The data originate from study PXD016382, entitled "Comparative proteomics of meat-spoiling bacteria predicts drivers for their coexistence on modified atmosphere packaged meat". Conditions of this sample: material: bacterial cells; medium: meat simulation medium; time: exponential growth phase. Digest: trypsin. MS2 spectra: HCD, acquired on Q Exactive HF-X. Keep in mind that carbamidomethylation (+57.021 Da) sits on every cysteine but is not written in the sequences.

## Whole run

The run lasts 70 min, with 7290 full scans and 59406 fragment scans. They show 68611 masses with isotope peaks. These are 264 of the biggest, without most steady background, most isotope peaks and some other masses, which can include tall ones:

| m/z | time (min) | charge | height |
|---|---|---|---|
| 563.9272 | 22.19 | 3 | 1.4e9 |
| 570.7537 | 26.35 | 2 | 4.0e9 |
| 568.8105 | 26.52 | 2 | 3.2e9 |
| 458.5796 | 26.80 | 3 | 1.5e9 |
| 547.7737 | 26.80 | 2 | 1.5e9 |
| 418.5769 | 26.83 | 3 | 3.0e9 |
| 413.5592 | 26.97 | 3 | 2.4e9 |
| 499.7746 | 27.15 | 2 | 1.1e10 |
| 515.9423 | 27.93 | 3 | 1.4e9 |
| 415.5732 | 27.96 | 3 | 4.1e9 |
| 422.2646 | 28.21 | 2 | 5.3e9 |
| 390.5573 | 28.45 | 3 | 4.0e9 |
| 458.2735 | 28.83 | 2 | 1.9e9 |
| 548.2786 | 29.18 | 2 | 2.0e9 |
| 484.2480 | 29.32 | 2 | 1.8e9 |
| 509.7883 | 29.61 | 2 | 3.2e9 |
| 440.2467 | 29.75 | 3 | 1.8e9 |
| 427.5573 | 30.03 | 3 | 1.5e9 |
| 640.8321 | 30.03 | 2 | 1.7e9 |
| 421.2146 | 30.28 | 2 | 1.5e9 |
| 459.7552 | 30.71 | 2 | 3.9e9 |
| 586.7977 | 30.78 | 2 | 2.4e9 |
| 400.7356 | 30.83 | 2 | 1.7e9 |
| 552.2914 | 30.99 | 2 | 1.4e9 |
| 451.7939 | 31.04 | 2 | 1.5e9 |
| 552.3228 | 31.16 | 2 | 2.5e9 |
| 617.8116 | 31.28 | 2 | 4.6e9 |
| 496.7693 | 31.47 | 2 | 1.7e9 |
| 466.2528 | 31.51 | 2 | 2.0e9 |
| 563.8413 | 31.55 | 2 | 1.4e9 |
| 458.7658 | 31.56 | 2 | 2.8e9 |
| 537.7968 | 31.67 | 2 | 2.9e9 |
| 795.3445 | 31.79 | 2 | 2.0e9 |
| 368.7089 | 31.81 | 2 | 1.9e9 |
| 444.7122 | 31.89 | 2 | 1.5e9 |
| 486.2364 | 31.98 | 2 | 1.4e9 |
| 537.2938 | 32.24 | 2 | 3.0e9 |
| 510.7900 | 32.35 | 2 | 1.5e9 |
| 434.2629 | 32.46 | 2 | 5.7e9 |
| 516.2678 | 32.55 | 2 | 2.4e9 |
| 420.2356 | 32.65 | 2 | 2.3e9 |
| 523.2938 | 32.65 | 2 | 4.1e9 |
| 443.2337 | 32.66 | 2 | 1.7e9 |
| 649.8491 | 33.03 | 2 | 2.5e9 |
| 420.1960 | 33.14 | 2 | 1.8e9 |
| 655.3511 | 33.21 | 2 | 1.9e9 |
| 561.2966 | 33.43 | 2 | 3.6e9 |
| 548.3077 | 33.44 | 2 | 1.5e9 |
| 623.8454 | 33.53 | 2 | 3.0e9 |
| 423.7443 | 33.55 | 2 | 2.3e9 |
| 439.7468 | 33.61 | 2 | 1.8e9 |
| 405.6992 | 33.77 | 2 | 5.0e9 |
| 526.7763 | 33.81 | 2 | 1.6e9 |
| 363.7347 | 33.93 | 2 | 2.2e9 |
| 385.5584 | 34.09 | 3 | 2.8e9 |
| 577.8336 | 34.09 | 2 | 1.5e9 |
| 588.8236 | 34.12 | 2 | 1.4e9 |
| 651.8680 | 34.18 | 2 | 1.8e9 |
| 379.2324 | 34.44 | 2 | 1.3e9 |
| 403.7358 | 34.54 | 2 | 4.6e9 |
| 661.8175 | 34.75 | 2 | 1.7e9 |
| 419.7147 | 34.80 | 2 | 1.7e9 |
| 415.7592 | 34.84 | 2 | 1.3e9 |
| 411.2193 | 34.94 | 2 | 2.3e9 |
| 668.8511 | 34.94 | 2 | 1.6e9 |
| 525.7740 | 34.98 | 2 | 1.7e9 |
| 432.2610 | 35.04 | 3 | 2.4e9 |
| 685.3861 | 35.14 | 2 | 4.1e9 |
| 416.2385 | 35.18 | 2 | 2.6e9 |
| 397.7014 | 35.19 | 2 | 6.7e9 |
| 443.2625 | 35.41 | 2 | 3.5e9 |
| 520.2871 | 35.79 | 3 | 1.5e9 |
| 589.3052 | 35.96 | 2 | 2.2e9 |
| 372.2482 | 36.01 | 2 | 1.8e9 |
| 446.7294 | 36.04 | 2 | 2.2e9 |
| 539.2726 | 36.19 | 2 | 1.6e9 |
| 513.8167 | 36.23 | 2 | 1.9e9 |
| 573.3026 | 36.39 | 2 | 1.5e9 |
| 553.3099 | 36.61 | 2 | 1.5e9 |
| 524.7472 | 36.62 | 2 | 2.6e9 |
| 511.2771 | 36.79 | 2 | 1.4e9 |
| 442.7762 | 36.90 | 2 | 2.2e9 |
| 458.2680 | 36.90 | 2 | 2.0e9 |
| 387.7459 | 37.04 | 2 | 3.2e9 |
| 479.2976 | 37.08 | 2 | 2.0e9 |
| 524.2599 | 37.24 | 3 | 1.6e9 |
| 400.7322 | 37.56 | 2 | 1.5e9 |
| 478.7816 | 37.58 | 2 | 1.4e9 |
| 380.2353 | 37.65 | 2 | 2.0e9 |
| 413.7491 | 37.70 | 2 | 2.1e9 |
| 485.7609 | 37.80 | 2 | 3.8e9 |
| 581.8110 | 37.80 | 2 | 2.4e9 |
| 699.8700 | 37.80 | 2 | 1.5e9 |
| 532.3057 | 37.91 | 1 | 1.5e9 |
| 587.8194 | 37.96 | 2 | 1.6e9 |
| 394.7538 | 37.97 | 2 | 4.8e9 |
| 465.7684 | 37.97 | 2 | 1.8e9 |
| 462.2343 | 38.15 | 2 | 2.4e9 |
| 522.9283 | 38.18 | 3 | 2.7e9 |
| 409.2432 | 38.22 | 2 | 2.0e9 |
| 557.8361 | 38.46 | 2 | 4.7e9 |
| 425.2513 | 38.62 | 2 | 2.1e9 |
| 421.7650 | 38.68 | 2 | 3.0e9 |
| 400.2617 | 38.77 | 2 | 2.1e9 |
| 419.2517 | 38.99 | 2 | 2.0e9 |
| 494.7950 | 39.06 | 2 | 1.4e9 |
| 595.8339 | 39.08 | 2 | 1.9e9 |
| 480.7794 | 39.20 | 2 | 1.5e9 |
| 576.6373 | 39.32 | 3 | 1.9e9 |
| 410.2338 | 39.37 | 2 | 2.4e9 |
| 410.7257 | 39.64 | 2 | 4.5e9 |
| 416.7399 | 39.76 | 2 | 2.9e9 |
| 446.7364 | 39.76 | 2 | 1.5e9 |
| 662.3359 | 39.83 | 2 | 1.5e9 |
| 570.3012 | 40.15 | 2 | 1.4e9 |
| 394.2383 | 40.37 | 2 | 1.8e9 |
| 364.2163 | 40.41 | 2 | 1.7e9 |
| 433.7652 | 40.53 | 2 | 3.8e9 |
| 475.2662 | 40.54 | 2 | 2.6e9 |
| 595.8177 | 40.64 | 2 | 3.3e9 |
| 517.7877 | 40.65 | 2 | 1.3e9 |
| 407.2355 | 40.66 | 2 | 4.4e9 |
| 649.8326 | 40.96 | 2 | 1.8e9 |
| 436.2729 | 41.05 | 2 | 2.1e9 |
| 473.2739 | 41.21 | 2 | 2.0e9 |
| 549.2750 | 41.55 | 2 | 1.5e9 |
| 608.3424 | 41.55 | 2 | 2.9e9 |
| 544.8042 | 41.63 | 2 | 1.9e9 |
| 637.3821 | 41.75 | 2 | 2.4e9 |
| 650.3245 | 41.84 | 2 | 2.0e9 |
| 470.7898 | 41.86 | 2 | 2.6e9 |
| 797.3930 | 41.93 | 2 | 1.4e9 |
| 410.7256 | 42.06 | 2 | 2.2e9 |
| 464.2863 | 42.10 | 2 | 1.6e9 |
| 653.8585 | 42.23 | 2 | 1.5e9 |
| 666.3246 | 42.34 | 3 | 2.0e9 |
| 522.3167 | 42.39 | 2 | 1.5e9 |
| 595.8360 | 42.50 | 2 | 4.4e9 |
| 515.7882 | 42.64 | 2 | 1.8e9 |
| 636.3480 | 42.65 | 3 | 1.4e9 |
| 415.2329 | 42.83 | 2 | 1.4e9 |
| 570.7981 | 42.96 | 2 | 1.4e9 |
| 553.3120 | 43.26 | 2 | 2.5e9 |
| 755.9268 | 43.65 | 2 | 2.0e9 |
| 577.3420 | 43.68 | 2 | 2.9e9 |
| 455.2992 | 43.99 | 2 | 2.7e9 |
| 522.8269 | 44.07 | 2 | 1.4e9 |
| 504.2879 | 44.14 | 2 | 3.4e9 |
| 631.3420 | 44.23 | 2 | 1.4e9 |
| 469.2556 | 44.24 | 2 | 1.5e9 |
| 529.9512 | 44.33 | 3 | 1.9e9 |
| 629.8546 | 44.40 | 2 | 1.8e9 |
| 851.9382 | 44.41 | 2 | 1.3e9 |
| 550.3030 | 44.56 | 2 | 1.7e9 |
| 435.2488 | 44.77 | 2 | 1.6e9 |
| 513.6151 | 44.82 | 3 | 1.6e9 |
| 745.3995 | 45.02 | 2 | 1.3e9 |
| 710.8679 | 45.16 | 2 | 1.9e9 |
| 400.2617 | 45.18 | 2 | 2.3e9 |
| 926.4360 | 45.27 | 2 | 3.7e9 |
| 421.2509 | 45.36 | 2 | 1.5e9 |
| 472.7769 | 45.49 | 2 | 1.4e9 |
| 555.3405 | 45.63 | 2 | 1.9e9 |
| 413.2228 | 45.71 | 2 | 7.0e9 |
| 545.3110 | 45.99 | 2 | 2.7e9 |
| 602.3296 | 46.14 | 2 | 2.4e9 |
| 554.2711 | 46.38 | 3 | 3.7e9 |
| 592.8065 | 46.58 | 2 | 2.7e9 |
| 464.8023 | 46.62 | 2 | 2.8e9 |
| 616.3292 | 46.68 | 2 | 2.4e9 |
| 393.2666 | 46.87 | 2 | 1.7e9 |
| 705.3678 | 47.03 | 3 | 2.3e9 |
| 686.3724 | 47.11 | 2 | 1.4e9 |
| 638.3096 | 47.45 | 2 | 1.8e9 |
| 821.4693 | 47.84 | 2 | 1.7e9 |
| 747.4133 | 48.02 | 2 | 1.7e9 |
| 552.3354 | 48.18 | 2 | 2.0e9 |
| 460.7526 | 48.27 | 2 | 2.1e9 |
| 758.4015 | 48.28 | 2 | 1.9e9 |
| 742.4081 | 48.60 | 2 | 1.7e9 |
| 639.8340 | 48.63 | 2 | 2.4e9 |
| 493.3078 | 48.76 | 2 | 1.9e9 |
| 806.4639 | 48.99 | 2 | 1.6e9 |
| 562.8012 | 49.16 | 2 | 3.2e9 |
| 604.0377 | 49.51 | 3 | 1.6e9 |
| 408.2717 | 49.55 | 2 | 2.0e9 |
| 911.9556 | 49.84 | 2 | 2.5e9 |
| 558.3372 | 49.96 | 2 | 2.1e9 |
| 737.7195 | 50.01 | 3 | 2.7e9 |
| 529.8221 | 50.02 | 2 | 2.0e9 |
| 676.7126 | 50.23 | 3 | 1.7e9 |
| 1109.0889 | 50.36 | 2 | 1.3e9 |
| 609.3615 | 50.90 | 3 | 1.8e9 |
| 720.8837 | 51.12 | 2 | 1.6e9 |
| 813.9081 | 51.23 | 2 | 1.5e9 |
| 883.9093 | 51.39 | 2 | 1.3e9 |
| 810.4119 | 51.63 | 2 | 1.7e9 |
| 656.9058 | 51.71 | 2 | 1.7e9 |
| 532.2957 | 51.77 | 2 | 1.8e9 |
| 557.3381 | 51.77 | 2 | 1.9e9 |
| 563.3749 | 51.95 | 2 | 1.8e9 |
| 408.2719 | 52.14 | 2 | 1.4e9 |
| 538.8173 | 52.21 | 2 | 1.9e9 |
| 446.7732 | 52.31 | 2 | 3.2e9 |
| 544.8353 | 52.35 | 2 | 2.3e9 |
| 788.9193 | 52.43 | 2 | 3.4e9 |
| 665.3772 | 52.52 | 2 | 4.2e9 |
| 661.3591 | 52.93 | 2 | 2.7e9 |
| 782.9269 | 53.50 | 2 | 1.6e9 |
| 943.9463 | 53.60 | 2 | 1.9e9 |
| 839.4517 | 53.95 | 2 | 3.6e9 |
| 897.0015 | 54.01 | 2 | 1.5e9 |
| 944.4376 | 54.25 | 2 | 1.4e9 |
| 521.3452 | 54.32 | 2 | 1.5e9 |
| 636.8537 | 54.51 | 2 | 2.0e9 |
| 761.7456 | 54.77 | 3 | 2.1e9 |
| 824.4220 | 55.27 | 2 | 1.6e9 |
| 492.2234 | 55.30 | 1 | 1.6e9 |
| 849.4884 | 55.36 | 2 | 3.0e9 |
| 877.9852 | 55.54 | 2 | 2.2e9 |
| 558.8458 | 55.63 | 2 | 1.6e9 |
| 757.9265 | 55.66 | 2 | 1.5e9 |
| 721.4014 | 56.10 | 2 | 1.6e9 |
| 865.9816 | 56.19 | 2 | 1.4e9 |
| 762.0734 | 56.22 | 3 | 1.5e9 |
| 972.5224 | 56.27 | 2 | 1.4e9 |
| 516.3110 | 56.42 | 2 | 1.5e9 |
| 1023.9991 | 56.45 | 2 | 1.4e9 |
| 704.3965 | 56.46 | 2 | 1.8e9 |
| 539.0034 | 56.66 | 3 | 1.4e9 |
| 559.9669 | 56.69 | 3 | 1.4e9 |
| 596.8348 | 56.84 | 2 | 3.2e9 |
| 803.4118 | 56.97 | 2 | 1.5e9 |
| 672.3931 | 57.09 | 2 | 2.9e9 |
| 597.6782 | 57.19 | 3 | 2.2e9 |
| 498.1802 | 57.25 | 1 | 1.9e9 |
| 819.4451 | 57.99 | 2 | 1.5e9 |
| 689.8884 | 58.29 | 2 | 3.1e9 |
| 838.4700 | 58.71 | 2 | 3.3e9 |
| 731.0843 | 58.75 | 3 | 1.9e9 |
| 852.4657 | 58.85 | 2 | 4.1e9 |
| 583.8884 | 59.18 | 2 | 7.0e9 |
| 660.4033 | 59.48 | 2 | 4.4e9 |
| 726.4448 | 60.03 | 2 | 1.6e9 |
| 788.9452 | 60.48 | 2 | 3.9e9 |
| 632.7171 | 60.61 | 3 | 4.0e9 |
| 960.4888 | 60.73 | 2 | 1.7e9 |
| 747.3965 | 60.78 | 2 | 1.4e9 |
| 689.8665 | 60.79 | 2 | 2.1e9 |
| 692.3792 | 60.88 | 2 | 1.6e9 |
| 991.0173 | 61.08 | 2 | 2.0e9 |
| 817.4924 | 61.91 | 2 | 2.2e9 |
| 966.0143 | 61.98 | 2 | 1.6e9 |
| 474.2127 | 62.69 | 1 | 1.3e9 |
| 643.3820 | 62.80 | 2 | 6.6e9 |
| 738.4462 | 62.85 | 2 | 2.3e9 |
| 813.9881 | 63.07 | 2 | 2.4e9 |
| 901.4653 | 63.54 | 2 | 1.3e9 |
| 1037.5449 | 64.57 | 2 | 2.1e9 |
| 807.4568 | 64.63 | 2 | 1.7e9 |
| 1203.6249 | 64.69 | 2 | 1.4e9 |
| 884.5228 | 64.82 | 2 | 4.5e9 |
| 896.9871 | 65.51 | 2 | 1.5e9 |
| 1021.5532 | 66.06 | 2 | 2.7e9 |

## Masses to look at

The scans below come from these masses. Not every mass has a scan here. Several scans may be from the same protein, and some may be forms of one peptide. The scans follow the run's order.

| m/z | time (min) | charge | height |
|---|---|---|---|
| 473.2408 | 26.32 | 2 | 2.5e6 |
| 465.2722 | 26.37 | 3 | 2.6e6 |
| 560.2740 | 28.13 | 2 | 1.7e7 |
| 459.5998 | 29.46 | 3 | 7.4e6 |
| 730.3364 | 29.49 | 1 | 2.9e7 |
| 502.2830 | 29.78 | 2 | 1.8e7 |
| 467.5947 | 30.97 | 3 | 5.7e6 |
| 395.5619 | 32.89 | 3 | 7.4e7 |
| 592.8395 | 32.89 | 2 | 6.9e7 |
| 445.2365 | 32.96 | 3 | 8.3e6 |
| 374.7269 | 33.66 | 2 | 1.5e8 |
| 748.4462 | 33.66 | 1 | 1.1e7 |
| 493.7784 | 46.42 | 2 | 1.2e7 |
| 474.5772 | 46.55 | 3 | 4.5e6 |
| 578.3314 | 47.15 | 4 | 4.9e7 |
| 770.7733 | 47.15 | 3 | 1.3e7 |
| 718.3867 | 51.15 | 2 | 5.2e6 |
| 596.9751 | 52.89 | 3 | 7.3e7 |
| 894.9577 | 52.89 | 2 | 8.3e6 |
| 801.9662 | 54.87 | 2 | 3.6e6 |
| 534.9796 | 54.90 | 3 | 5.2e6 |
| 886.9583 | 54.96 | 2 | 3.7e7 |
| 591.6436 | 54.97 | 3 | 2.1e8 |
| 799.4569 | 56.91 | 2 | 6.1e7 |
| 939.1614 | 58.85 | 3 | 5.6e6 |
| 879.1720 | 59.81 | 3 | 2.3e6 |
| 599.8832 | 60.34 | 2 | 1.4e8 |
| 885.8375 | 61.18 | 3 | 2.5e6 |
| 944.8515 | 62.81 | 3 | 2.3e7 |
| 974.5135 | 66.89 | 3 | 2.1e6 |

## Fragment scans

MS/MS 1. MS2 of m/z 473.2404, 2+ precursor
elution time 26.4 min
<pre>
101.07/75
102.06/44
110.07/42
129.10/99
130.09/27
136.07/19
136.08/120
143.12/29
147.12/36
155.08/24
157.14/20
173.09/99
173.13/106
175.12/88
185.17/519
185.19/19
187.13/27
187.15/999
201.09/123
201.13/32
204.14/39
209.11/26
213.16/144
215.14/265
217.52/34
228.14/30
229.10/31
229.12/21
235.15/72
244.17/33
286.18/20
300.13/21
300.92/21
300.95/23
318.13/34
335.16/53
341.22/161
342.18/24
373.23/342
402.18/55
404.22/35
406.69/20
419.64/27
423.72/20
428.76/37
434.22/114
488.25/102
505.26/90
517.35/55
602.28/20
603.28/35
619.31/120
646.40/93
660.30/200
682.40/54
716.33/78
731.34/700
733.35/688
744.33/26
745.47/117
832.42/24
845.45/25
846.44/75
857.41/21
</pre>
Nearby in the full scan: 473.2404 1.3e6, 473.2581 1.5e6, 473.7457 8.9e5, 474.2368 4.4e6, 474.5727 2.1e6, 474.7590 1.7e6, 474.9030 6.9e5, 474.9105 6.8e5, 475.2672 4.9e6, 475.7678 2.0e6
Sequence: TLAGDDPTR
Confidence: very strong, 99%
Annotated peaks: a2 = 187.15, y7 = 731.34, y3 = 373.23, b2 = 215.14, y6 = 660.30, y4 = 488.25, y1 = 175.12, y5 = 603.28, b3 = 286.18

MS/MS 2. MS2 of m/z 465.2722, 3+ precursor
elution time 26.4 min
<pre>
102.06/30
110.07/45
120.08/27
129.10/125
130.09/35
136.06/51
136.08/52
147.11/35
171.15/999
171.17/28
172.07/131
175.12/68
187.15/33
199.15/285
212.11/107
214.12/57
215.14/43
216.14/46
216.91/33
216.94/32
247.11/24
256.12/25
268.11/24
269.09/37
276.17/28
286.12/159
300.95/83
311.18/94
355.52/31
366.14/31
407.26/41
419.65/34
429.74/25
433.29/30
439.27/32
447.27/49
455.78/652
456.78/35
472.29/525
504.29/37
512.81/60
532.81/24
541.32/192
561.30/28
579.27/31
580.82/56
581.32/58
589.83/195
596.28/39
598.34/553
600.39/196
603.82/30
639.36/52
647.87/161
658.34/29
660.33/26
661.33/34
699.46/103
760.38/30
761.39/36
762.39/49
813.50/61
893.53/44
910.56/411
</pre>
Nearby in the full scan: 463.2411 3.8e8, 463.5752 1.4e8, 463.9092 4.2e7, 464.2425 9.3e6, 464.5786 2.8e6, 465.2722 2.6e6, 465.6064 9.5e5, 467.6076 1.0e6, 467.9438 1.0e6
Sequence: VVNGNPNVKPVTR
Confidence: strong, 90%
Annotated peaks: a2 = 171.15, y8^2+ = 455.78, y11^2+ = 598.34, y4 = 472.29, y8 = 910.56, b2 = 199.15, y5 = 600.39, y11-NH3^2+ = 589.83, y10^2+ = 541.32, y12^2+ = 647.87, int. NGN = 286.12, int. NG = 172.07, int. NP = 212.11, y6 = 699.46, int. PNV = 311.18, y1 = 175.12, y7 = 813.50, y9^2+ = 512.81, b6 = 581.32, int. VN = 214.12, y12-NH3^2+ = 639.36, y8-NH3^2+ = 447.27, y8-NH3 = 893.53, y7^2+ = 407.26, y9-NH3^2+ = 504.29, int. PNVK = 439.27, y2 = 276.17, y10-NH3^2+ = 532.81

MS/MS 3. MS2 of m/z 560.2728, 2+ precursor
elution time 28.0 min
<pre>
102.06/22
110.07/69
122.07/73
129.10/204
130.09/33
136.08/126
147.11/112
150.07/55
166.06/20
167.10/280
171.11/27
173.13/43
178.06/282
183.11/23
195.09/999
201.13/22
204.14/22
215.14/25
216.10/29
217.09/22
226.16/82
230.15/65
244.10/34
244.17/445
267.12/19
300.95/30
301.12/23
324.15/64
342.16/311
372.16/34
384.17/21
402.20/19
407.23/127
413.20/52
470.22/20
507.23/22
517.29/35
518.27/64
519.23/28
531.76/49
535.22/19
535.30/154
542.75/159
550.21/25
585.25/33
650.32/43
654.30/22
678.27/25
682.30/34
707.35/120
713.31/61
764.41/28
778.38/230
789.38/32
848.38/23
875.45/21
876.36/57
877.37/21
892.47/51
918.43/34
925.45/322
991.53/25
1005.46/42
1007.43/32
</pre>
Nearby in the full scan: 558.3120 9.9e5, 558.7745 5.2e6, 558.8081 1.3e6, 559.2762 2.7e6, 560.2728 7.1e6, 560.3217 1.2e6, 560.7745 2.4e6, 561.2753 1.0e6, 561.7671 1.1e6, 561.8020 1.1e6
Sequence: GHFAGN[Deamidated]QYPK
Confidence: very strong, 99%
Annotated peaks: b2 = 195.09, y2 = 244.17, y8 = 925.45, b3 = 342.16, a2 = 167.10, y7 = 778.38, y1-H2O = 129.10, y4 = 535.30, y3 = 407.23, immonium Y = 136.08, y6 = 707.35, y1 = 147.11, y2-H2O = 226.16, immonium H = 110.07, y4-NH3 = 518.27, b3-H2O = 324.15, b7 = 713.31, b4 = 413.20, y9^2+ = 531.76, y5 = 650.32, y4-H2O = 517.29, int. AGN[Deamidated]Q = 372.16, int. N[Deamidated]Q = 244.10, b6 = 585.25, y1-NH3 = 130.09, int. N[Deamidated]Q-CO = 216.10, int. GN[Deamidated]Q = 301.12, b5 = 470.22

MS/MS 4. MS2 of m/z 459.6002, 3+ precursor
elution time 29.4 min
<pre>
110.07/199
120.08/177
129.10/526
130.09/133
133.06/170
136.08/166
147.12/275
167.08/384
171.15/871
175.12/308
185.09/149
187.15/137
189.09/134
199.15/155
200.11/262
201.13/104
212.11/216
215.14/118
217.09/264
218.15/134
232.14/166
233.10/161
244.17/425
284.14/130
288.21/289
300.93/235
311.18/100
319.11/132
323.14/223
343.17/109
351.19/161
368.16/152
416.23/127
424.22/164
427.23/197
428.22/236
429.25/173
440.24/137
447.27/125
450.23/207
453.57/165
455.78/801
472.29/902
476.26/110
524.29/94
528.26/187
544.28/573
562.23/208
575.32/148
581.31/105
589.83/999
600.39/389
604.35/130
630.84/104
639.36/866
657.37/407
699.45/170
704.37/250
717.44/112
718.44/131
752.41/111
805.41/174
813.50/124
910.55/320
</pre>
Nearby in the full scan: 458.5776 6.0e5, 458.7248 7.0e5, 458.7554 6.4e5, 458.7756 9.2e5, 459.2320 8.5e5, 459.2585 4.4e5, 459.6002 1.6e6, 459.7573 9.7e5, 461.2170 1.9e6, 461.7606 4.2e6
Sequence: VVNGN[Ammonia-loss]PNVKPVTR
Confidence: very weak, 35%
Close rivals: VVN[Ammonia-loss]GNPNVKPVTR - very weak, 35%
Annotated peaks (best match): y11^2+ = 589.83, y4 = 472.29, a2 = 171.15, y12^2+ = 639.36, y8^2+ = 455.78, y5 = 600.39, y8 = 910.55, y1 = 175.12, y6 = 699.45, b2 = 199.15, int. VNGN[Ammonia-loss] = 368.16, y8-NH3^2+ = 447.27, y7 = 813.50, y11-NH3^2+ = 581.31, y12-NH3^2+ = 630.84, int. PNV = 311.18, y10-NH3^2+ = 524.29

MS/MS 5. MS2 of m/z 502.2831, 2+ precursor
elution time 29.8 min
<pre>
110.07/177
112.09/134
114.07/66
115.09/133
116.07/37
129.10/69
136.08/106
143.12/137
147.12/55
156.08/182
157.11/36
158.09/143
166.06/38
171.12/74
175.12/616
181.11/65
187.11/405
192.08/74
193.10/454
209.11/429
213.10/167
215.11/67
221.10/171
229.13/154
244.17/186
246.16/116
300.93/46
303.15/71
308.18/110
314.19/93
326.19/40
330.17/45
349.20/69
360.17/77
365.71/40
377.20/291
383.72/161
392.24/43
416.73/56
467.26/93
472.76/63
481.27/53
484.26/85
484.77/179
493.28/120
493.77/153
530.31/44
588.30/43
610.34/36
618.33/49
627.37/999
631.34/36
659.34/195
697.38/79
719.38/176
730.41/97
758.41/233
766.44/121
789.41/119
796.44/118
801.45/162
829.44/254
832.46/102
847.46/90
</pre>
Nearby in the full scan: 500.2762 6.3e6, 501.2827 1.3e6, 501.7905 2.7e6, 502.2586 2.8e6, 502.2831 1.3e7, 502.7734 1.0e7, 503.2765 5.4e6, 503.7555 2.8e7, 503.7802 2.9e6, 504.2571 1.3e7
Sequence: GYRPNAVAR
Confidence: very strong, 99%
Annotated peaks: y6 = 627.37, y1 = 175.12, a2 = 193.10, b3 = 377.20, b8 = 829.44, b7 = 758.41, b6 = 659.34, b2 = 221.10, a8 = 801.45, y7-NH3^2+ = 383.72, y2-NH3 = 229.13, prec-NH3^2+ = 493.77, y1-NH3 = 158.09, int. AV-CO = 143.12, immonium R-NH3 = 112.09, y7-NH3 = 766.44, prec-H2O^2+ = 493.28, y2 = 246.16, immonium Y = 136.08, a7 = 730.41, y6^2+ = 314.19, b3-NH3 = 360.17, int. AV = 171.12, a3 = 349.20, b6^2+ = 330.17, y5 = 530.31, y7^2+ = 392.24, b5 = 588.30, y1-H2O = 157.11, a6 = 631.34, y6-NH3 = 610.34

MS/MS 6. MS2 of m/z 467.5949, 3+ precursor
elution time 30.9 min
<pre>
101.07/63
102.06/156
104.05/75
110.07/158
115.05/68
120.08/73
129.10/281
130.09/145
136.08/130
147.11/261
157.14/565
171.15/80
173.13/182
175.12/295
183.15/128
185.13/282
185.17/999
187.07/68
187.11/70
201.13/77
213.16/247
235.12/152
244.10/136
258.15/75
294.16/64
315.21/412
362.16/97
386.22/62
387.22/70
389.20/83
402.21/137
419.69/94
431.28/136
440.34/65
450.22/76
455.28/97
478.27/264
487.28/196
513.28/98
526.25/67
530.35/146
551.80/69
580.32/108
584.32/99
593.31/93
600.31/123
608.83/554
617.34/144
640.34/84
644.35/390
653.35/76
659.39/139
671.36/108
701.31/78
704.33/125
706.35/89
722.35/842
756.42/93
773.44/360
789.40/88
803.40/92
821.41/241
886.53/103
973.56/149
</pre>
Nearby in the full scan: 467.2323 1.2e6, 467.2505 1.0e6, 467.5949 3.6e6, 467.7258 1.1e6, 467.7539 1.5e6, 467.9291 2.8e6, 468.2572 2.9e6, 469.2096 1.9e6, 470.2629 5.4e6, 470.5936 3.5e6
Sequence: LAGGESLNEVQKR
Confidence: very strong, 99%
Annotated peaks: a2 = 157.14, y11^2+ = 608.83, y12^2+ = 644.35, y6 = 773.44, y1 = 175.12, b2 = 185.13, y8-H2O^2+ = 478.27, y8^2+ = 487.28, immonium E = 102.06, y8 = 973.56, y4 = 530.35, y5 = 659.39, y3 = 431.28, int. GGE = 244.10, y11-NH3^2+ = 600.31, y10^2+ = 580.32, y7 = 886.53, y6-NH3 = 756.42, y6^2+ = 387.22, y9^2+ = 551.80, immonium Q = 101.07
Further peaks fit a co-eluting peptide: LVEDYPAK (2+, m/z 467.75): y1 = 147.11, b2 = 213.16, y3 = 315.21, y5 = 593.31, y6 = 722.35, y7 = 821.41

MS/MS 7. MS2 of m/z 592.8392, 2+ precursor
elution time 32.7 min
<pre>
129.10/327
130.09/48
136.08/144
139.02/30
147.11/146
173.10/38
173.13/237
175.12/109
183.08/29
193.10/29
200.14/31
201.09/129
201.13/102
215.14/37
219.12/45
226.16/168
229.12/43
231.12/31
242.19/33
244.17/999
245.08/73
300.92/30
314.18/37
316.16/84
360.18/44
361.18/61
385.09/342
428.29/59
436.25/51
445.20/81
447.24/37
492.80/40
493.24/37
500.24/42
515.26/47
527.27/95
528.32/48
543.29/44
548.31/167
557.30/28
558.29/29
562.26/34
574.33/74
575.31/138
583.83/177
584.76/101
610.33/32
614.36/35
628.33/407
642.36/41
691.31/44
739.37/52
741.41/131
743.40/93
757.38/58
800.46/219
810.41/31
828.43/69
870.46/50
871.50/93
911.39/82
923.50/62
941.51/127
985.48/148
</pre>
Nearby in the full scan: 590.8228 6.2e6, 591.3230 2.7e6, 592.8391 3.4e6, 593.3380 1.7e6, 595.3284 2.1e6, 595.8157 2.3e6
Sequence: EAIKEADAIPK
Confidence: very strong, 99%
Annotated peaks: y2 = 244.17, y1-H2O = 129.10, prec-H2O^2+ = 583.83, y2-H2O = 226.16, y1 = 147.11, b2 = 201.09, b9 = 941.51, y8 = 871.50, y7 = 743.40, b8 = 828.43, b9-H2O = 923.50, y4 = 428.29, b7 = 757.38, b7-H2O = 739.37, y8^2+ = 436.25, y1-NH3 = 130.09, y10^2+ = 528.32, b6 = 642.36, y9^2+ = 492.80, a2 = 173.10, b3 = 314.18, y6 = 614.36, b8-H2O = 810.41, b2-H2O = 183.08
Further peaks fit a co-eluting peptide: SLDEITGTGHR (2+, m/z 593.30): y1 = 175.12, b2 = 201.13, b3 = 316.16, b4 = 445.20, y5 = 527.27, b5 = 558.29, y6 = 628.33, y7 = 741.41, y8 = 870.46, y9 = 985.48

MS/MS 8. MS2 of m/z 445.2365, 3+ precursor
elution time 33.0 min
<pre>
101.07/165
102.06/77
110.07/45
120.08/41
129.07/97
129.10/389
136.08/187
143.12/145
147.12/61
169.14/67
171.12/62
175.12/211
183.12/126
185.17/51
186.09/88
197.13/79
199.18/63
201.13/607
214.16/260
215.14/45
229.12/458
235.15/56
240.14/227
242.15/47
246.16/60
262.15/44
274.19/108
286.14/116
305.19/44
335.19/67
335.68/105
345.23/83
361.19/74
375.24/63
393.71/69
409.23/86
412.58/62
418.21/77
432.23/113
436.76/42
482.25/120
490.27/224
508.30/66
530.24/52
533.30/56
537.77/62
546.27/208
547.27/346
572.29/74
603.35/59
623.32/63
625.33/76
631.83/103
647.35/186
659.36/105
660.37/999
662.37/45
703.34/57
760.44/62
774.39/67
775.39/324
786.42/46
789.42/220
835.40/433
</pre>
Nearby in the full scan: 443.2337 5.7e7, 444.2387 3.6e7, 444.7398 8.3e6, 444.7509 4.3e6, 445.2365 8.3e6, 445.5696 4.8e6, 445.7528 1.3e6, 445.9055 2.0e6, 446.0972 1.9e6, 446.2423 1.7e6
Sequence: AGIEKPDDYVAR
Confidence: very strong, 99%
Annotated peaks: y7 = 835.40, a3 = 214.16, y1 = 175.12, immonium Y = 136.08, a2 = 101.07, y8^2+ = 482.25, y11^2+ = 631.83, b2 = 129.07, y3 = 345.23, immonium E = 102.06, y7^2+ = 418.21, y4 = 508.30, y5 = 623.32, y9-H2O^2+ = 537.77, y2 = 246.16, b3 = 242.15

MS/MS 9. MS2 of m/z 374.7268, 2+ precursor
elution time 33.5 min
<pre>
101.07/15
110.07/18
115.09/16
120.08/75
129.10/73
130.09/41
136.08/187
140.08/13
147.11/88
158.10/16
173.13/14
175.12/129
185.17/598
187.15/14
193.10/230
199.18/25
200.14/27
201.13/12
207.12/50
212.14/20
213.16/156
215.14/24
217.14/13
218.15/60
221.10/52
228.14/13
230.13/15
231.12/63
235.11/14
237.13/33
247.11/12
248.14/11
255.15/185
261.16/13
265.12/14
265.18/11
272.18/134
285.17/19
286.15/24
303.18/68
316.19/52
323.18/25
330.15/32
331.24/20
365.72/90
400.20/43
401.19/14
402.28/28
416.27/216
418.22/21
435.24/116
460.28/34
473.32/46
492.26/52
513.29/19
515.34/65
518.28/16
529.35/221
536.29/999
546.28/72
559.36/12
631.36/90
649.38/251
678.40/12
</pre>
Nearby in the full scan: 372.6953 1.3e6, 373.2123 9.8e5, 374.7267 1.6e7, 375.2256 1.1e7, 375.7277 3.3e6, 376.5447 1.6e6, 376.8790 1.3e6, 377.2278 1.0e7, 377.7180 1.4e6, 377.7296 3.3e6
Sequence: QFAAIAK
Confidence: strong, 90%
Annotated peaks: prec-H2O^2+ = 365.72, y1 = 147.11, immonium F = 120.08, y1-H2O = 129.10, y2 = 218.15, y5 = 473.32, b4-H2O = 400.20, y1-NH3 = 130.09, b3-NH3 = 330.15, y4 = 402.28, y2-H2O = 200.14, b4 = 418.22, y3 = 331.24, b5-H2O = 513.29, a1 = 101.07, y2-NH3 = 201.13, a2 = 248.14

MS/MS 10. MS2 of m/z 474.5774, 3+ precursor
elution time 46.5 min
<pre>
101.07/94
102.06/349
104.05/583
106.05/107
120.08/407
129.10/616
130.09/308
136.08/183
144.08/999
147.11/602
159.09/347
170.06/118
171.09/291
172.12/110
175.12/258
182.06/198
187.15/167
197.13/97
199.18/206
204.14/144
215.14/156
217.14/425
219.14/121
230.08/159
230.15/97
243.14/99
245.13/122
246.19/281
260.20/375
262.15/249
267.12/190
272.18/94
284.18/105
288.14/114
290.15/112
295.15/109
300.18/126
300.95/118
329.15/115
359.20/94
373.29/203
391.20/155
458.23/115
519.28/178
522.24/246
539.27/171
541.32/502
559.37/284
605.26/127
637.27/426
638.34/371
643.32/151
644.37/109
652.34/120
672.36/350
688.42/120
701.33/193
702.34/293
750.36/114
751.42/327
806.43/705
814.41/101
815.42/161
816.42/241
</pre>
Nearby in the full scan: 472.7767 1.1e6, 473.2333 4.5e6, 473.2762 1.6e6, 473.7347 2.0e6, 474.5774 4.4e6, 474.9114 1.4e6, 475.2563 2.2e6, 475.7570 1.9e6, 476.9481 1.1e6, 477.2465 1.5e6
Sequence: TKEMDEEWLLK
Confidence: very strong, 99%
Annotated peaks: y1-H2O = 129.10, y1 = 147.11, immonium M = 104.05, y2 = 260.20, immonium E = 102.06, immonium W = 159.09, y1-NH3 = 130.09, b3-H2O^2+ = 171.09, y4 = 559.37, y3 = 373.29, y3^2+ = 187.15, b5 = 605.26, y5 = 688.42, y7-NH3^2+ = 458.23, b2 = 230.15, b3 = 359.20

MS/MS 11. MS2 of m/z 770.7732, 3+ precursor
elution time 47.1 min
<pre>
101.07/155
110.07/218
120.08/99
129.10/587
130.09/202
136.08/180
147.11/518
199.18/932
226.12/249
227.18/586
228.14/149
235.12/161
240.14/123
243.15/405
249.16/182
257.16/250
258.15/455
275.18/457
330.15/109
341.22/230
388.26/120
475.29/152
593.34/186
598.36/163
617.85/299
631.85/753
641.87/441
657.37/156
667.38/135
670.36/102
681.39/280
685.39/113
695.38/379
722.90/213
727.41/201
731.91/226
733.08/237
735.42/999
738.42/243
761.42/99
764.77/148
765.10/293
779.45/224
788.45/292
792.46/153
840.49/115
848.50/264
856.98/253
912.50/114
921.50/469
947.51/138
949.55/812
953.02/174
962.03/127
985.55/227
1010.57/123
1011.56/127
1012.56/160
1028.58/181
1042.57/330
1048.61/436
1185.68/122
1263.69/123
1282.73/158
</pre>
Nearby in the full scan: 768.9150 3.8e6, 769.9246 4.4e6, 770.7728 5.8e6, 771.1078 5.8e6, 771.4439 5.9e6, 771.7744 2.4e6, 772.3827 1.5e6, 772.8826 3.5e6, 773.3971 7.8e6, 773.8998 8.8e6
Sequence: LLNKEEITSPHVTLPYSIQK
Confidence: very strong, 99%
Annotated peaks: y6 = 735.42, a2 = 199.18, y8 = 949.55, b11^2+ = 631.85, y1-H2O = 129.10, b2 = 227.18, y1 = 147.11, y16^2+ = 921.50, y2 = 275.18, y2-NH3 = 258.15, y11^2+ = 641.87, y9 = 1048.61, int. NK = 243.15, y18^3+ = 695.38, y18^2+ = 1042.57, prec-NH3^3+ = 765.10, b14^2+ = 788.45, b12^2+ = 681.39, y7 = 848.50, y15^2+ = 856.98, y2-H2O = 257.16, y19^3+ = 733.08, b3 = 341.22, y17^2+ = 985.55, b13^2+ = 731.91, b14-H2O^2+ = 779.45, immonium H = 110.07, b13-H2O^2+ = 722.90, y1-NH3 = 130.09, b6 = 727.41, y10^2+ = 593.34, b9 = 1028.58, immonium Y = 136.08, b17-H2O^2+ = 953.02, b5 = 598.36, int. PH = 235.12, b9-NH3 13C = 1012.56, y11 = 1282.73, y17^3+ = 657.37, immonium Q = 101.07, y14^2+ = 792.46, y4 = 475.29, int. LN = 228.14, prec-H2O^3+ = 764.77, b17^2+ = 962.03, b9-NH3 = 1011.56, b9-H2O = 1010.57, y10 = 1185.68, y3 = 388.26, b7 = 840.49, y16-H2O^2+ = 912.50, y12^2+ = 685.39

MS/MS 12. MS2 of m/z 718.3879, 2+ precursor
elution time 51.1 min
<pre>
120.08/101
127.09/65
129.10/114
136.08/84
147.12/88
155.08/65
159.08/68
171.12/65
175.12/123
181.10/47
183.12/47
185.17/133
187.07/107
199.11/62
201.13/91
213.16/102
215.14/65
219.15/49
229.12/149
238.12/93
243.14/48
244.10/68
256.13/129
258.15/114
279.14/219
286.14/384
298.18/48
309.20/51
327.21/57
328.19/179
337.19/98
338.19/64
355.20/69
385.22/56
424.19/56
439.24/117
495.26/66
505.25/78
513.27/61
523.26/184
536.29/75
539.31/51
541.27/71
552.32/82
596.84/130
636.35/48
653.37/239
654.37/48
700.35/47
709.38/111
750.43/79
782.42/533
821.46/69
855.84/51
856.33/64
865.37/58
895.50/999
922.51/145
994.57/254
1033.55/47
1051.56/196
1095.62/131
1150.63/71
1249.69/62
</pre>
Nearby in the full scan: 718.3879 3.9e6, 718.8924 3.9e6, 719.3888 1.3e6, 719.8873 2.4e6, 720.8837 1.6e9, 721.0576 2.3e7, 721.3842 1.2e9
Sequence: GEGPTVIETLTYR
Confidence: very strong, 99%
Annotated peaks: y7 = 895.50, y6 = 782.42, y8 = 994.57, y5 = 653.37, b6-H2O = 523.26, int. VI-CO = 185.17, y9 = 1095.62, y10^2+ = 596.84, int. GPT = 256.13, y1 = 175.12, y3 = 439.24, prec-H2O^2+ = 709.38, b2 = 187.07, int. VI = 213.16, int. GPT-H2O = 238.12, int. TV = 201.13, immonium Y = 136.08, y4 = 552.32, b6 = 541.27, int. GPTV = 355.20, b3 = 244.10, a2 = 159.08, int. GP-CO = 127.09, int. PT-CO = 171.12, int. GP = 155.08, int. TL = 215.14, y2 = 338.19, y11 = 1249.69, int. PT = 199.11, a6 = 513.27, b5-H2O = 424.19, y9-H2O^2+ = 539.31, int. PTV = 298.18, b7-H2O = 636.35, int. IE = 243.14, int. PT-H2O = 181.10, int. TV-H2O = 183.12

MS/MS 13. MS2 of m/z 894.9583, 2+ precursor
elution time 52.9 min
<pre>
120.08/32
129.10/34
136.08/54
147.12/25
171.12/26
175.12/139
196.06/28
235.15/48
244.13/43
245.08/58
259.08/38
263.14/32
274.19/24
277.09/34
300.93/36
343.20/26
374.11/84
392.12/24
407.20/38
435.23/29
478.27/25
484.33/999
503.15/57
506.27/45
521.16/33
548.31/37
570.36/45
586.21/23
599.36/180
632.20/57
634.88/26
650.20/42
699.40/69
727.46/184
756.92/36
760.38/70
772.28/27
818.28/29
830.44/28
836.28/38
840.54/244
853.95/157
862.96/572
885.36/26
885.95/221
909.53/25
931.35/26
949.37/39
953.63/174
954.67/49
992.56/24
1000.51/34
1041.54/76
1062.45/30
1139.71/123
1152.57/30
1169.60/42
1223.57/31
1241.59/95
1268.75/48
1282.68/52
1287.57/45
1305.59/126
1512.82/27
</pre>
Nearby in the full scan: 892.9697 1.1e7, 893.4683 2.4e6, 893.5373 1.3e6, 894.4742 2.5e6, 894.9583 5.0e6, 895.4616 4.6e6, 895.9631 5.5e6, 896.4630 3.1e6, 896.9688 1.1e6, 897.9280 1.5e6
Sequence: EM[Oxidation]DEEWLLKDPIVR
Confidence: very strong, 99%
Annotated peaks: y4 = 484.33, prec-CH4SO^2+ = 862.96, y7 = 840.54, prec-H2O^2+ = 885.95, y6 = 727.46, y5 = 599.36, y8 = 953.63, y1 = 175.12, b10 = 1305.59, y9 = 1139.71, b10-CH4SO = 1241.59, b3-H2O = 374.11, y11^2+ = 699.40, int. DE = 245.08, b5-H2O = 632.20, b4-H2O = 503.15, y10 = 1268.75, b10-H2O = 1287.57, y9^2+ = 570.36, int. KD = 244.13, b5 = 650.20, b7 = 949.37, b2-H2O = 259.08, b6 = 836.28, y12^2+ = 756.92, b2 = 277.09, b4 = 521.16, b8 = 1062.45, b6-H2O = 818.28, y13^2+ = 830.44, y12 = 1512.82, y10^2+ = 634.88, b3 = 392.12, y2 = 274.19, b5-CH4SO = 586.21
Further peaks fit a co-eluting peptide: VYSGVLQSGSYVLNSSK (2+, m/z 894.48): y1 = 147.12, b2 = 263.14, b4 = 407.20, y4 = 435.23, y5 = 548.31, y10 = 1041.54, y11 = 1169.60, y12 = 1282.68

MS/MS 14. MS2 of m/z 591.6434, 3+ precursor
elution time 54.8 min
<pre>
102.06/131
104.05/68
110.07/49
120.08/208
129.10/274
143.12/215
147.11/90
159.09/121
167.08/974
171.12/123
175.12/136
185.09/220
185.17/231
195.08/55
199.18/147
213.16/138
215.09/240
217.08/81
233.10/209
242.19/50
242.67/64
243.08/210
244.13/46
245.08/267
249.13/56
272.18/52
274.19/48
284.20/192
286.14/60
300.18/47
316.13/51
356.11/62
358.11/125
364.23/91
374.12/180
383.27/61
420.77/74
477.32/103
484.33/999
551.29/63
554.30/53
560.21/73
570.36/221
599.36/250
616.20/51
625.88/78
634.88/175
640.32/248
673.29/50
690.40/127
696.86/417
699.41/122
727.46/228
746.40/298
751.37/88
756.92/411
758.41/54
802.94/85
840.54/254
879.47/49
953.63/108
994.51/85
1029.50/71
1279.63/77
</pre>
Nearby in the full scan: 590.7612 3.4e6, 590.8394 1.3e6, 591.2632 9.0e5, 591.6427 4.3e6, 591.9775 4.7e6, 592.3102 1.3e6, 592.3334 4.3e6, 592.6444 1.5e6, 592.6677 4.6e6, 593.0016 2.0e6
Compared with scan 13, the neutral mass is about 15.99 Da lighter. Shared peaks include scan 13's y5, y6, y7, y8, y9^2+, y10^2+, y11^2+ and y12^2+.
Sequence: EMDEEWLLKDPIVR
Confidence: very strong, 99%
Annotated peaks: y4 = 484.33, y12^2+ = 756.92, int. DE = 245.08, y7 = 840.54, y5 = 599.36, int. IV-CO = 185.17, y6 = 727.46, y9^2+ = 570.36, b2-H2O = 243.08, a2 = 233.10, int. DEE = 374.12, y10^2+ = 634.88, int. IV = 213.16, y1 = 175.12, a1 = 102.06, y11-H2O^2+ = 690.40, b3-H2O = 358.11, y11^2+ = 699.41, immonium W = 159.09, y8 = 953.63, y8^2+ = 477.32, y6^2+ = 364.23, int. DE-CO = 217.08, y10-H2O^2+ = 625.88, y7^2+ = 420.77, int. DEEW = 560.21, immonium M = 104.05, y4^2+ = 242.67, int. DEE-H2O = 356.11, int. WL-CO = 272.18, b5-H2O = 616.20, int. EW = 316.13, int. LK = 242.19, y2 = 274.19, int. WL = 300.18, int. KD = 244.13

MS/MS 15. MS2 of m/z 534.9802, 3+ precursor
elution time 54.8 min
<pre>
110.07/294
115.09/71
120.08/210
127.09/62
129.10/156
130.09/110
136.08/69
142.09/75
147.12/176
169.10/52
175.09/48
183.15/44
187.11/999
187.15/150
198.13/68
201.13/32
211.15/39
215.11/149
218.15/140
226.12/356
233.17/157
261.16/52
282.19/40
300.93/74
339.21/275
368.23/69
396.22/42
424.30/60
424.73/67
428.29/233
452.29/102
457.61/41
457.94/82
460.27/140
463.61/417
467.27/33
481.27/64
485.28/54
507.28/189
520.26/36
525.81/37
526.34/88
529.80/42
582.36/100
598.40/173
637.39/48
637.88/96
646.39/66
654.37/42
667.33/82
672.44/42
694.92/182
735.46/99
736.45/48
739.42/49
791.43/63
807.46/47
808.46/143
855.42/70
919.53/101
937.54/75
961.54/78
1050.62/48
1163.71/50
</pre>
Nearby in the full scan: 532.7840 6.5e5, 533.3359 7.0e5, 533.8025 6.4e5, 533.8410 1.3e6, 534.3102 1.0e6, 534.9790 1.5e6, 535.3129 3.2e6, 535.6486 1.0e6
Sequence: DVPQLIW[Oxidation]HGLPLAK
Confidence: strong, 90%
Annotated peaks: a2 = 187.11, y12^3+ = 463.61, int. PQ = 226.12, immonium H = 110.07, int. PQL = 339.21, y4 = 428.29, y12^2+ = 694.92, y1 = 147.12, y6 = 598.40, y1-H2O = 129.10, b2 = 215.11, y2 = 218.15, y1-NH3 = 130.09, int. PQLI = 452.29, y10^2+ = 582.36, y7 = 735.46, y11-NH3^2+ = 637.88, y8 = 937.54, y7^2+ = 368.23, int. PQ-CO = 198.13, y11^2+ = 646.39, int. PQLIW[Oxidation]H = 791.43, y10 = 1163.71, y9 = 1050.62, int. LP-CO = 183.15, int. PQLIW[Oxidation] = 654.37, int. PLA = 282.19, int. LP = 211.15, y9^2+ = 525.81, y2-NH3 = 201.13

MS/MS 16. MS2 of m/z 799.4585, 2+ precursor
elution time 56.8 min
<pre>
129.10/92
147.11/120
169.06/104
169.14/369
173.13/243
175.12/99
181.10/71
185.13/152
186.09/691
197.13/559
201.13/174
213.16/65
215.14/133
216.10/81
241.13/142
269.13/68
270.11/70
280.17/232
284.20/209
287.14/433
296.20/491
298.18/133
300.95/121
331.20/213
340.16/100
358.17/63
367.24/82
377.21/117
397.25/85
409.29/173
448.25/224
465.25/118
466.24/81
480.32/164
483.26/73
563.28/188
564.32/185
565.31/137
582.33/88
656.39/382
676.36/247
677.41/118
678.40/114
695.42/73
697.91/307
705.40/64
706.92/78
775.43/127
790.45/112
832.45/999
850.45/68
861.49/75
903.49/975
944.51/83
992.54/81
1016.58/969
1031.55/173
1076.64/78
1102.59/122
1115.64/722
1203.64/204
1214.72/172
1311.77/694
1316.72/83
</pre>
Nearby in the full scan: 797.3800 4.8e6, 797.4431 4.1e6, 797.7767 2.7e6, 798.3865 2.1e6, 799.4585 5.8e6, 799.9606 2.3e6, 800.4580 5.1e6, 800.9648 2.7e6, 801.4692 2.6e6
Sequence: ANTPVVLAGVLDATEK
Confidence: very strong, 99%
Annotated peaks: y8 = 832.45, y9 = 903.49, y10 = 1016.58, y11 = 1115.64, y13 = 1311.77, b2 = 186.09, int. PV = 197.13, int. PVV = 296.20, b3 = 287.14, y13^2+ = 656.39, int. PV-CO = 169.14, y14-H2O^2+ = 697.91, y6 = 676.36, int. TPV-H2O = 280.17, y4 = 448.25, int. VLA = 284.20, y5 = 563.28, b6-H2O = 564.32, y12 = 1214.72, int. PVVLA = 480.32, int. LA = 185.13, b6-NH3 = 565.31, int. TPV = 298.18, y7 = 775.43, y1 = 147.11, b5-H2O = 465.25, b7-H2O = 677.41, y3 = 377.21, b7-NH3 = 678.40, prec-H2O^2+ = 790.45, b2-NH3 = 169.06, y1-H2O = 129.10, b6 = 582.33, int. TPVV = 397.25, int. NT = 216.10, b5-NH3 = 466.24, y14^2+ = 706.92, b5 = 483.26, b7 = 695.42, b3-NH3 = 270.11, b3-H2O = 269.13, int. VL = 213.16

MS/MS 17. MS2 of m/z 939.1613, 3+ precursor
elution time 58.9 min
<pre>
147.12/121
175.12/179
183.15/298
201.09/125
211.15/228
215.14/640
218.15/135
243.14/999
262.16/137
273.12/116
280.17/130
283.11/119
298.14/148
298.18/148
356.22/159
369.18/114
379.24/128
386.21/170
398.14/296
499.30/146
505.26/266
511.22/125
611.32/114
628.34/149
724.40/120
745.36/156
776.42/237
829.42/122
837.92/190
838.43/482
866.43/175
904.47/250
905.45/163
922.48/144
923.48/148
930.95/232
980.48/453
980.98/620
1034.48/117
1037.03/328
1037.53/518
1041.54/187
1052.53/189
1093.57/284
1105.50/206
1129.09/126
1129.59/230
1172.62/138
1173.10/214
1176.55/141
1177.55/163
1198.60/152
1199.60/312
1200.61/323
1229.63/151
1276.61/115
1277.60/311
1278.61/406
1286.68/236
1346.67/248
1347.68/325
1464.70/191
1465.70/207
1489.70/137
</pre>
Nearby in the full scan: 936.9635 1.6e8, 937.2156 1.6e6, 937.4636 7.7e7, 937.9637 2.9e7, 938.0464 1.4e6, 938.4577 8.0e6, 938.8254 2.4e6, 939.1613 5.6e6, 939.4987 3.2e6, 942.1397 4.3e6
Sequence: IELNSALIVELEGNNYHQGTIGWSR isolated at M+2
Confidence: very strong, 99%
Annotated peaks: b2 = 243.14, a2 = 215.14, y17^2+ 13C = 980.98, y18^2+ 13C = 1037.53, y17^2+ = 980.48, y18^2+ = 1037.03, y19^2+ = 1093.57, y4 = 505.26, y7 = 776.42, y16^2+ = 930.95, y20^2+ 13C = 1129.59, y9 = 1041.54, y1 = 175.12, y15^2+ = 866.43, int. LNSA = 386.21, b3 = 356.22, y13^2+ = 745.36, y22^2+ = 1229.63, b6 = 628.34, y13 = 1489.70, y2 = 262.16, y20^2+ = 1129.09, b7-NH3 = 724.40, int. NSA = 273.12

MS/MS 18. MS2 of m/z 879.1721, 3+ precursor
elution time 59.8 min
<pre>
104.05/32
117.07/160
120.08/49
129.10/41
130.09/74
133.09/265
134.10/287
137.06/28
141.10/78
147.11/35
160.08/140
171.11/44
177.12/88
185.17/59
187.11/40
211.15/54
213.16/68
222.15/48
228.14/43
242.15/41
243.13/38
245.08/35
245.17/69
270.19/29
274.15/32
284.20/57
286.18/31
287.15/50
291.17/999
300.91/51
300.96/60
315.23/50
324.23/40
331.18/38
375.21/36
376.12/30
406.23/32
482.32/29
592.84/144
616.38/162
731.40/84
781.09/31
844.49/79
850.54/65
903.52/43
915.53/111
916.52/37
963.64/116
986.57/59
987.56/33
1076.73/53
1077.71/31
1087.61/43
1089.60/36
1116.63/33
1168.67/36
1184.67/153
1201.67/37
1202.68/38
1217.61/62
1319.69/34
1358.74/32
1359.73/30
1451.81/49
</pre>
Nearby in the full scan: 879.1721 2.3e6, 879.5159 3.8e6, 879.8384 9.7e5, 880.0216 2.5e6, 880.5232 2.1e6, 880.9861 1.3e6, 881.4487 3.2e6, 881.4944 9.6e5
Sequence: VLAVKPEIILMDEPTAALDPISTAK
Confidence: very strong, 99%
Annotated peaks: y6 = 616.38, y12 = 1184.67, y12^2+ = 592.84, b9 = 963.64, y9 = 915.53, y7 = 731.40, y8 = 844.49, y1-NH3 = 130.09, b2 = 213.16, b8 = 850.54, y10 = 986.57, a2 = 185.17, b3 = 284.20, b10 = 1076.73, b13 = 1451.81, y11 = 1087.61, y1-H2O = 129.10, y1 = 147.11, immonium M = 104.05, y4 = 406.23, int. MDE = 376.12, b9^2+ = 482.32

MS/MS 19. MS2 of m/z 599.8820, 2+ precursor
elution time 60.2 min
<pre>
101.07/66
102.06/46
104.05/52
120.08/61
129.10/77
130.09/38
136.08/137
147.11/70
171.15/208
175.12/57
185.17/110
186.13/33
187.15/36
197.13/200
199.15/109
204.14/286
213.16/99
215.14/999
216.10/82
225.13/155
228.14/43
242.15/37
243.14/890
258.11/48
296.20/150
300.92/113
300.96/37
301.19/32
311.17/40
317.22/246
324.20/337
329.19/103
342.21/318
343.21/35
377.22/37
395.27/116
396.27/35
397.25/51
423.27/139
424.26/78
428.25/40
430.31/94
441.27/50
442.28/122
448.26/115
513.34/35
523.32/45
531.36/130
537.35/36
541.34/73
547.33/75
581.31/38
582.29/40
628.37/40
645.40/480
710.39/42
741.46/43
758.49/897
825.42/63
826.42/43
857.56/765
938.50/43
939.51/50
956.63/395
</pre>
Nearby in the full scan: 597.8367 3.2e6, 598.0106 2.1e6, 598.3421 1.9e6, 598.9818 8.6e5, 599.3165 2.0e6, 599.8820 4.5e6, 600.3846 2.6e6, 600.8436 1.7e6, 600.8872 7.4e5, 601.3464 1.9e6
Sequence: ELVVLNTLLGK
Confidence: very strong, 99%
Annotated peaks: a2 = 215.14, y7 = 758.49, b2 = 243.14, y8 = 857.56, y6 = 645.40, y9 = 956.63, b3-H2O = 324.20, b3 = 342.21, y2 = 204.14, y3 = 317.22, int. VV-CO = 171.15, b2-H2O = 225.13, b4-H2O = 423.27, y5 = 531.36, int. LV-CO = 185.17, int. VV = 199.15, int. LNT = 329.19, int. LV = 213.16, y4 = 430.31, int. NT = 216.10, y1-H2O = 129.10, y1 = 147.11, b4 = 441.27, a1 = 102.06, int. LN = 228.14, y7-NH3 = 741.46, int. LNT-H2O = 311.17, int. VLNT = 428.25, y1-NH3 = 130.09, y2-H2O = 186.13

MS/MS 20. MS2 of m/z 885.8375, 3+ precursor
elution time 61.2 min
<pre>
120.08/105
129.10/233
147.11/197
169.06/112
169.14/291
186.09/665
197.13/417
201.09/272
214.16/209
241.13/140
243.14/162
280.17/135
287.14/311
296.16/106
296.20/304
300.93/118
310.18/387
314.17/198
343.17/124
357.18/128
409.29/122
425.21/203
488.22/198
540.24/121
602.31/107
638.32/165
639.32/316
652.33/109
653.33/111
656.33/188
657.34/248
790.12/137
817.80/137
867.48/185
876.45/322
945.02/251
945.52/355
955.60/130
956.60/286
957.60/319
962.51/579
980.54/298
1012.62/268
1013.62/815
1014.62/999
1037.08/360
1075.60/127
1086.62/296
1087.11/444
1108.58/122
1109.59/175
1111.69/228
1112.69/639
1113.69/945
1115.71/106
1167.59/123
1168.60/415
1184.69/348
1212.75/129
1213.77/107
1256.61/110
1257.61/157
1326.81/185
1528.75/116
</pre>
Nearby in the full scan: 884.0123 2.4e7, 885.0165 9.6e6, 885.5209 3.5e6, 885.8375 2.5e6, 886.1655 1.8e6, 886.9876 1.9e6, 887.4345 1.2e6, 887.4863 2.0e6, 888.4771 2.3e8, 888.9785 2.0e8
Sequence: ANTPVVLAGVLDATEKLPNVNIDYK isolated at M+1
Confidence: very strong, 99%
Annotated peaks: b2 = 186.09, y8 = 962.51, y20^2+ 13C = 1087.11, y2 = 310.18, y19^2+ = 1037.08, y17^2+ 13C = 945.52, y22^2+ = 1184.69, b3 = 287.14, int. PVV = 296.20, y18^2+ = 980.54, y20^2+ = 1086.62, y17^2+ = 945.02, y1-H2O = 129.10, y3 = 425.21, y1 = 147.11, y22^3+ = 790.12, y9 = 1075.60, int. NID = 343.17, int. PVVL = 409.29, b2-NH3 = 169.06, int. PNVNID = 653.33

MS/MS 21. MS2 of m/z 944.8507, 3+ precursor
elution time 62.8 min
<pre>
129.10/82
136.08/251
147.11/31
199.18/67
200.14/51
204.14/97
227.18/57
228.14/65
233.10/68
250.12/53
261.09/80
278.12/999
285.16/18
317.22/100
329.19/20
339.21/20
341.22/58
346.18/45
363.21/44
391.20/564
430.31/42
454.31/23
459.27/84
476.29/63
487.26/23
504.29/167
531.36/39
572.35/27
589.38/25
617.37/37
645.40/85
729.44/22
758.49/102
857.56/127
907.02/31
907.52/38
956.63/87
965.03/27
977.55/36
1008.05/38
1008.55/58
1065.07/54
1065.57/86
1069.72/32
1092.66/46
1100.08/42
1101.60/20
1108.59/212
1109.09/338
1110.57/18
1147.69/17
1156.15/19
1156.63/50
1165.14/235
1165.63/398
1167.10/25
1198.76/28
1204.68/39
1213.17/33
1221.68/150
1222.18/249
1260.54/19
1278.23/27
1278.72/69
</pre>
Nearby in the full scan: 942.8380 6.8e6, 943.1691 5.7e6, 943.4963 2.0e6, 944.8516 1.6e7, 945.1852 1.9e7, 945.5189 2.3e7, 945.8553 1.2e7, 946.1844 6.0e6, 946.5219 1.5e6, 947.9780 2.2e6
Relative to scan 19, this peptide measures about 1633.78 Da heavier. Shared peaks include scan 19's y2, y3, y4, y5, y6, y7, y8 and y9.
Sequence: YNIILSNSDNNEEKELVVLNTLLGK
Confidence: very strong, 99%
Annotated peaks: b2 = 278.12, b3 = 391.20, y20^2+ 13C = 1109.09, immonium Y = 136.08, y22^2+ 13C = 1222.18, y20^2+ = 1108.59, b4 = 504.29, y22^2+ = 1221.68, y8 = 857.56, y7 = 758.49, y3 = 317.22, y2 = 204.14, y9 = 956.63, y19^2+ 13C = 1065.57, y6 = 645.40, y1-H2O = 129.10, b2-NH3 = 261.09, y23^2+ 13C = 1278.72, int. II-CO = 199.18, int. NI = 228.14, a4 = 476.29, y18^2+ 13C = 1008.55, int. NII = 341.22, int. II = 227.18, y19^2+ = 1065.07, a2 = 250.12, int. NI-CO = 200.14, a3 = 363.21, y20-NH3^2+ = 1100.08, y4 = 430.31, y5 = 531.36, y18^2+ = 1008.05, y16^2+ 13C = 907.52, b5 = 617.37, y22-NH3^2+ = 1213.17, y10 = 1069.72, y16^2+ = 907.02, y1 = 147.11, y11 = 1198.76, y23^2+ = 1278.23, a5 = 589.38, b4-NH3 = 487.26, int. NIIL = 454.31, int. LNT = 329.19

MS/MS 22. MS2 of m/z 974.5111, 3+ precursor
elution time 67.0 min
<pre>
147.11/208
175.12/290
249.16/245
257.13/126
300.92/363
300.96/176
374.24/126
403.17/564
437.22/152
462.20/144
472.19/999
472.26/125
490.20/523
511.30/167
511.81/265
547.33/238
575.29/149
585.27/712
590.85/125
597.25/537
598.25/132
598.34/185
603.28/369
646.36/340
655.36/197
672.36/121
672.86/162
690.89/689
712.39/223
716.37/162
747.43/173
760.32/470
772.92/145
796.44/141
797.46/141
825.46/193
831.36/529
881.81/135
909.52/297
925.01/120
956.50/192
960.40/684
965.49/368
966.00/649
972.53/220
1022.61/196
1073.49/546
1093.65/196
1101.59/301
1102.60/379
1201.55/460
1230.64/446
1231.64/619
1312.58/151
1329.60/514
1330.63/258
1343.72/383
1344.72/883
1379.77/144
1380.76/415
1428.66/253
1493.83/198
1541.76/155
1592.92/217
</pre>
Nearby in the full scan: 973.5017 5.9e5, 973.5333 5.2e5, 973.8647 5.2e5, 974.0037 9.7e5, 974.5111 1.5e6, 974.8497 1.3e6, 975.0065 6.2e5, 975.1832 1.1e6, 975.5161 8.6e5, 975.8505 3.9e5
Sequence: ERPLTAAGILASEALVQQLEAYCFDR
Confidence: very strong, 99%
Annotated peaks: y7-NH3^2+ = 472.19, b14^2+ = 690.89, y7 = 960.40, y8 = 1073.49, y4 = 597.25, y6 = 831.36, y10 = 1329.60, y5 = 760.32, y9 = 1201.55, b14 = 1380.76, b13-H2O^2+ = 646.36, b9 = 909.52, y1 = 175.12, b10^2+ = 511.81, y11 = 1428.66, b11^2+ = 547.33, b16 = 1592.92, b15 = 1493.83, b13^2+ = 655.36, b11 = 1093.65, b10 = 1022.61, b15^2+ = 747.43, y12 = 1541.76, y3 = 437.22, y10-NH3 = 1312.58, b8 = 796.44, int. QQ = 257.13, b12^2+ = 590.85, b18^2+ = 925.01

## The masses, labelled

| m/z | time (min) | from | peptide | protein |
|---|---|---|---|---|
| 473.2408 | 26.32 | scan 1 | TLAGDDPTR | pdhA |
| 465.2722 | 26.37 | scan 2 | VVNGNPNVKPVTR | ccpA |
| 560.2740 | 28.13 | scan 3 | GHFAGN[Deamidated]QYPK | pdhA |
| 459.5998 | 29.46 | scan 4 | VVNGN[Ammonia-loss]PNVKPVTR (only a guess) | ccpA, if the peptide is right |
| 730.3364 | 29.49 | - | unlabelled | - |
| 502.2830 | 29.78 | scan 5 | GYRPNAVAR | ccpA |
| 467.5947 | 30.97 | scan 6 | LAGGESLNEVQKR | Histidine phosphatase family protein (A0A1D2LHN6) |
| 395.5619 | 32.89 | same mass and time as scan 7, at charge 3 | EAIKEADAIPK | pdhA |
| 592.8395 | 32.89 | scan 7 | EAIKEADAIPK | pdhA |
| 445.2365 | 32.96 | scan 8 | AGIEKPDDYVAR | Histidine phosphatase family protein (A0A1D2LHN6) |
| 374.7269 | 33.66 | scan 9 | QFAAIAK | pdhA |
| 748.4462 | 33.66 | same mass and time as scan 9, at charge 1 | QFAAIAK | pdhA |
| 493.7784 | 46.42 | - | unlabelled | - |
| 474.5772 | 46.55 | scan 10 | TKEMDEEWLLK | pdhA |
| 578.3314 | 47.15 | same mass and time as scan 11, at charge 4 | LLNKEEITSPHVTLPYSIQK | ccpA |
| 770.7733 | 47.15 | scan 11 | LLNKEEITSPHVTLPYSIQK | ccpA |
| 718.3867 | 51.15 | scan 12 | GEGPTVIETLTYR | pdhA |
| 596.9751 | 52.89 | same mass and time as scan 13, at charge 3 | EM[Oxidation]DEEWLLKDPIVR | pdhA |
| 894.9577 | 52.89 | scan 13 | EM[Oxidation]DEEWLLKDPIVR | pdhA |
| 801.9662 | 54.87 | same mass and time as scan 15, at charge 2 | DVPQLIW[Oxidation]HGLPLAK | pdhA |
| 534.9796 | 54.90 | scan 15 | DVPQLIW[Oxidation]HGLPLAK | pdhA |
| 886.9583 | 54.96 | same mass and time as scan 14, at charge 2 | EMDEEWLLKDPIVR | pdhA |
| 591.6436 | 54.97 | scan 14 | EMDEEWLLKDPIVR | pdhA |
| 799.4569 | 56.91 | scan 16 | ANTPVVLAGVLDATEK | ccpA |
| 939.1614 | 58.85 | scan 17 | IELNSALIVELEGNNYHQGTIGWSR isolated at M+2 | ccpA |
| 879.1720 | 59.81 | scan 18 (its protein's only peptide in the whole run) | VLAVKPEIILMDEPTAALDPISTAK | pstB (rests on one peptide) |
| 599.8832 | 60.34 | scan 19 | ELVVLNTLLGK | ccpA |
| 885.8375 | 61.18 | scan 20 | ANTPVVLAGVLDATEKLPNVNIDYK isolated at M+1 | ccpA |
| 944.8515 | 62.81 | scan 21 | YNIILSNSDNNEEKELVVLNTLLGK | ccpA |
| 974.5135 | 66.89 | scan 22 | ERPLTAAGILASEALVQQLEAYCFDR | Histidine phosphatase family protein (A0A1D2LHN6) |

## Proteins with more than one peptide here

- Scans 1, 3, 7, 9, 10, 12, 13, 14 and 15: 8 peptides of Pyruvate dehydrogenase E1 component subunit alpha (pdhA, A0A1D2LH44). These scans cover residues 15-21, 107-120, 127-136, 258-270, 275-283, 286-301 and 330-340 of its 371 residues.
- Scans 2, 5, 11, 16, 17, 19, 20 and 21: 8 peptides of Catabolite control protein A (ccpA, A0A1D2KYW2). These scans cover residues 22-34, 45-53, 91-115, 138-162, 208-232 and 308-327 of its 332 residues. Scan 4 may belong here too.
- Scans 6, 8 and 22: 3 peptides of Histidine phosphatase family protein (CNY62_11350, A0A1D2LHN6). These scans cover residues 22-47, 85-96 and 105-117 of its 188 residues.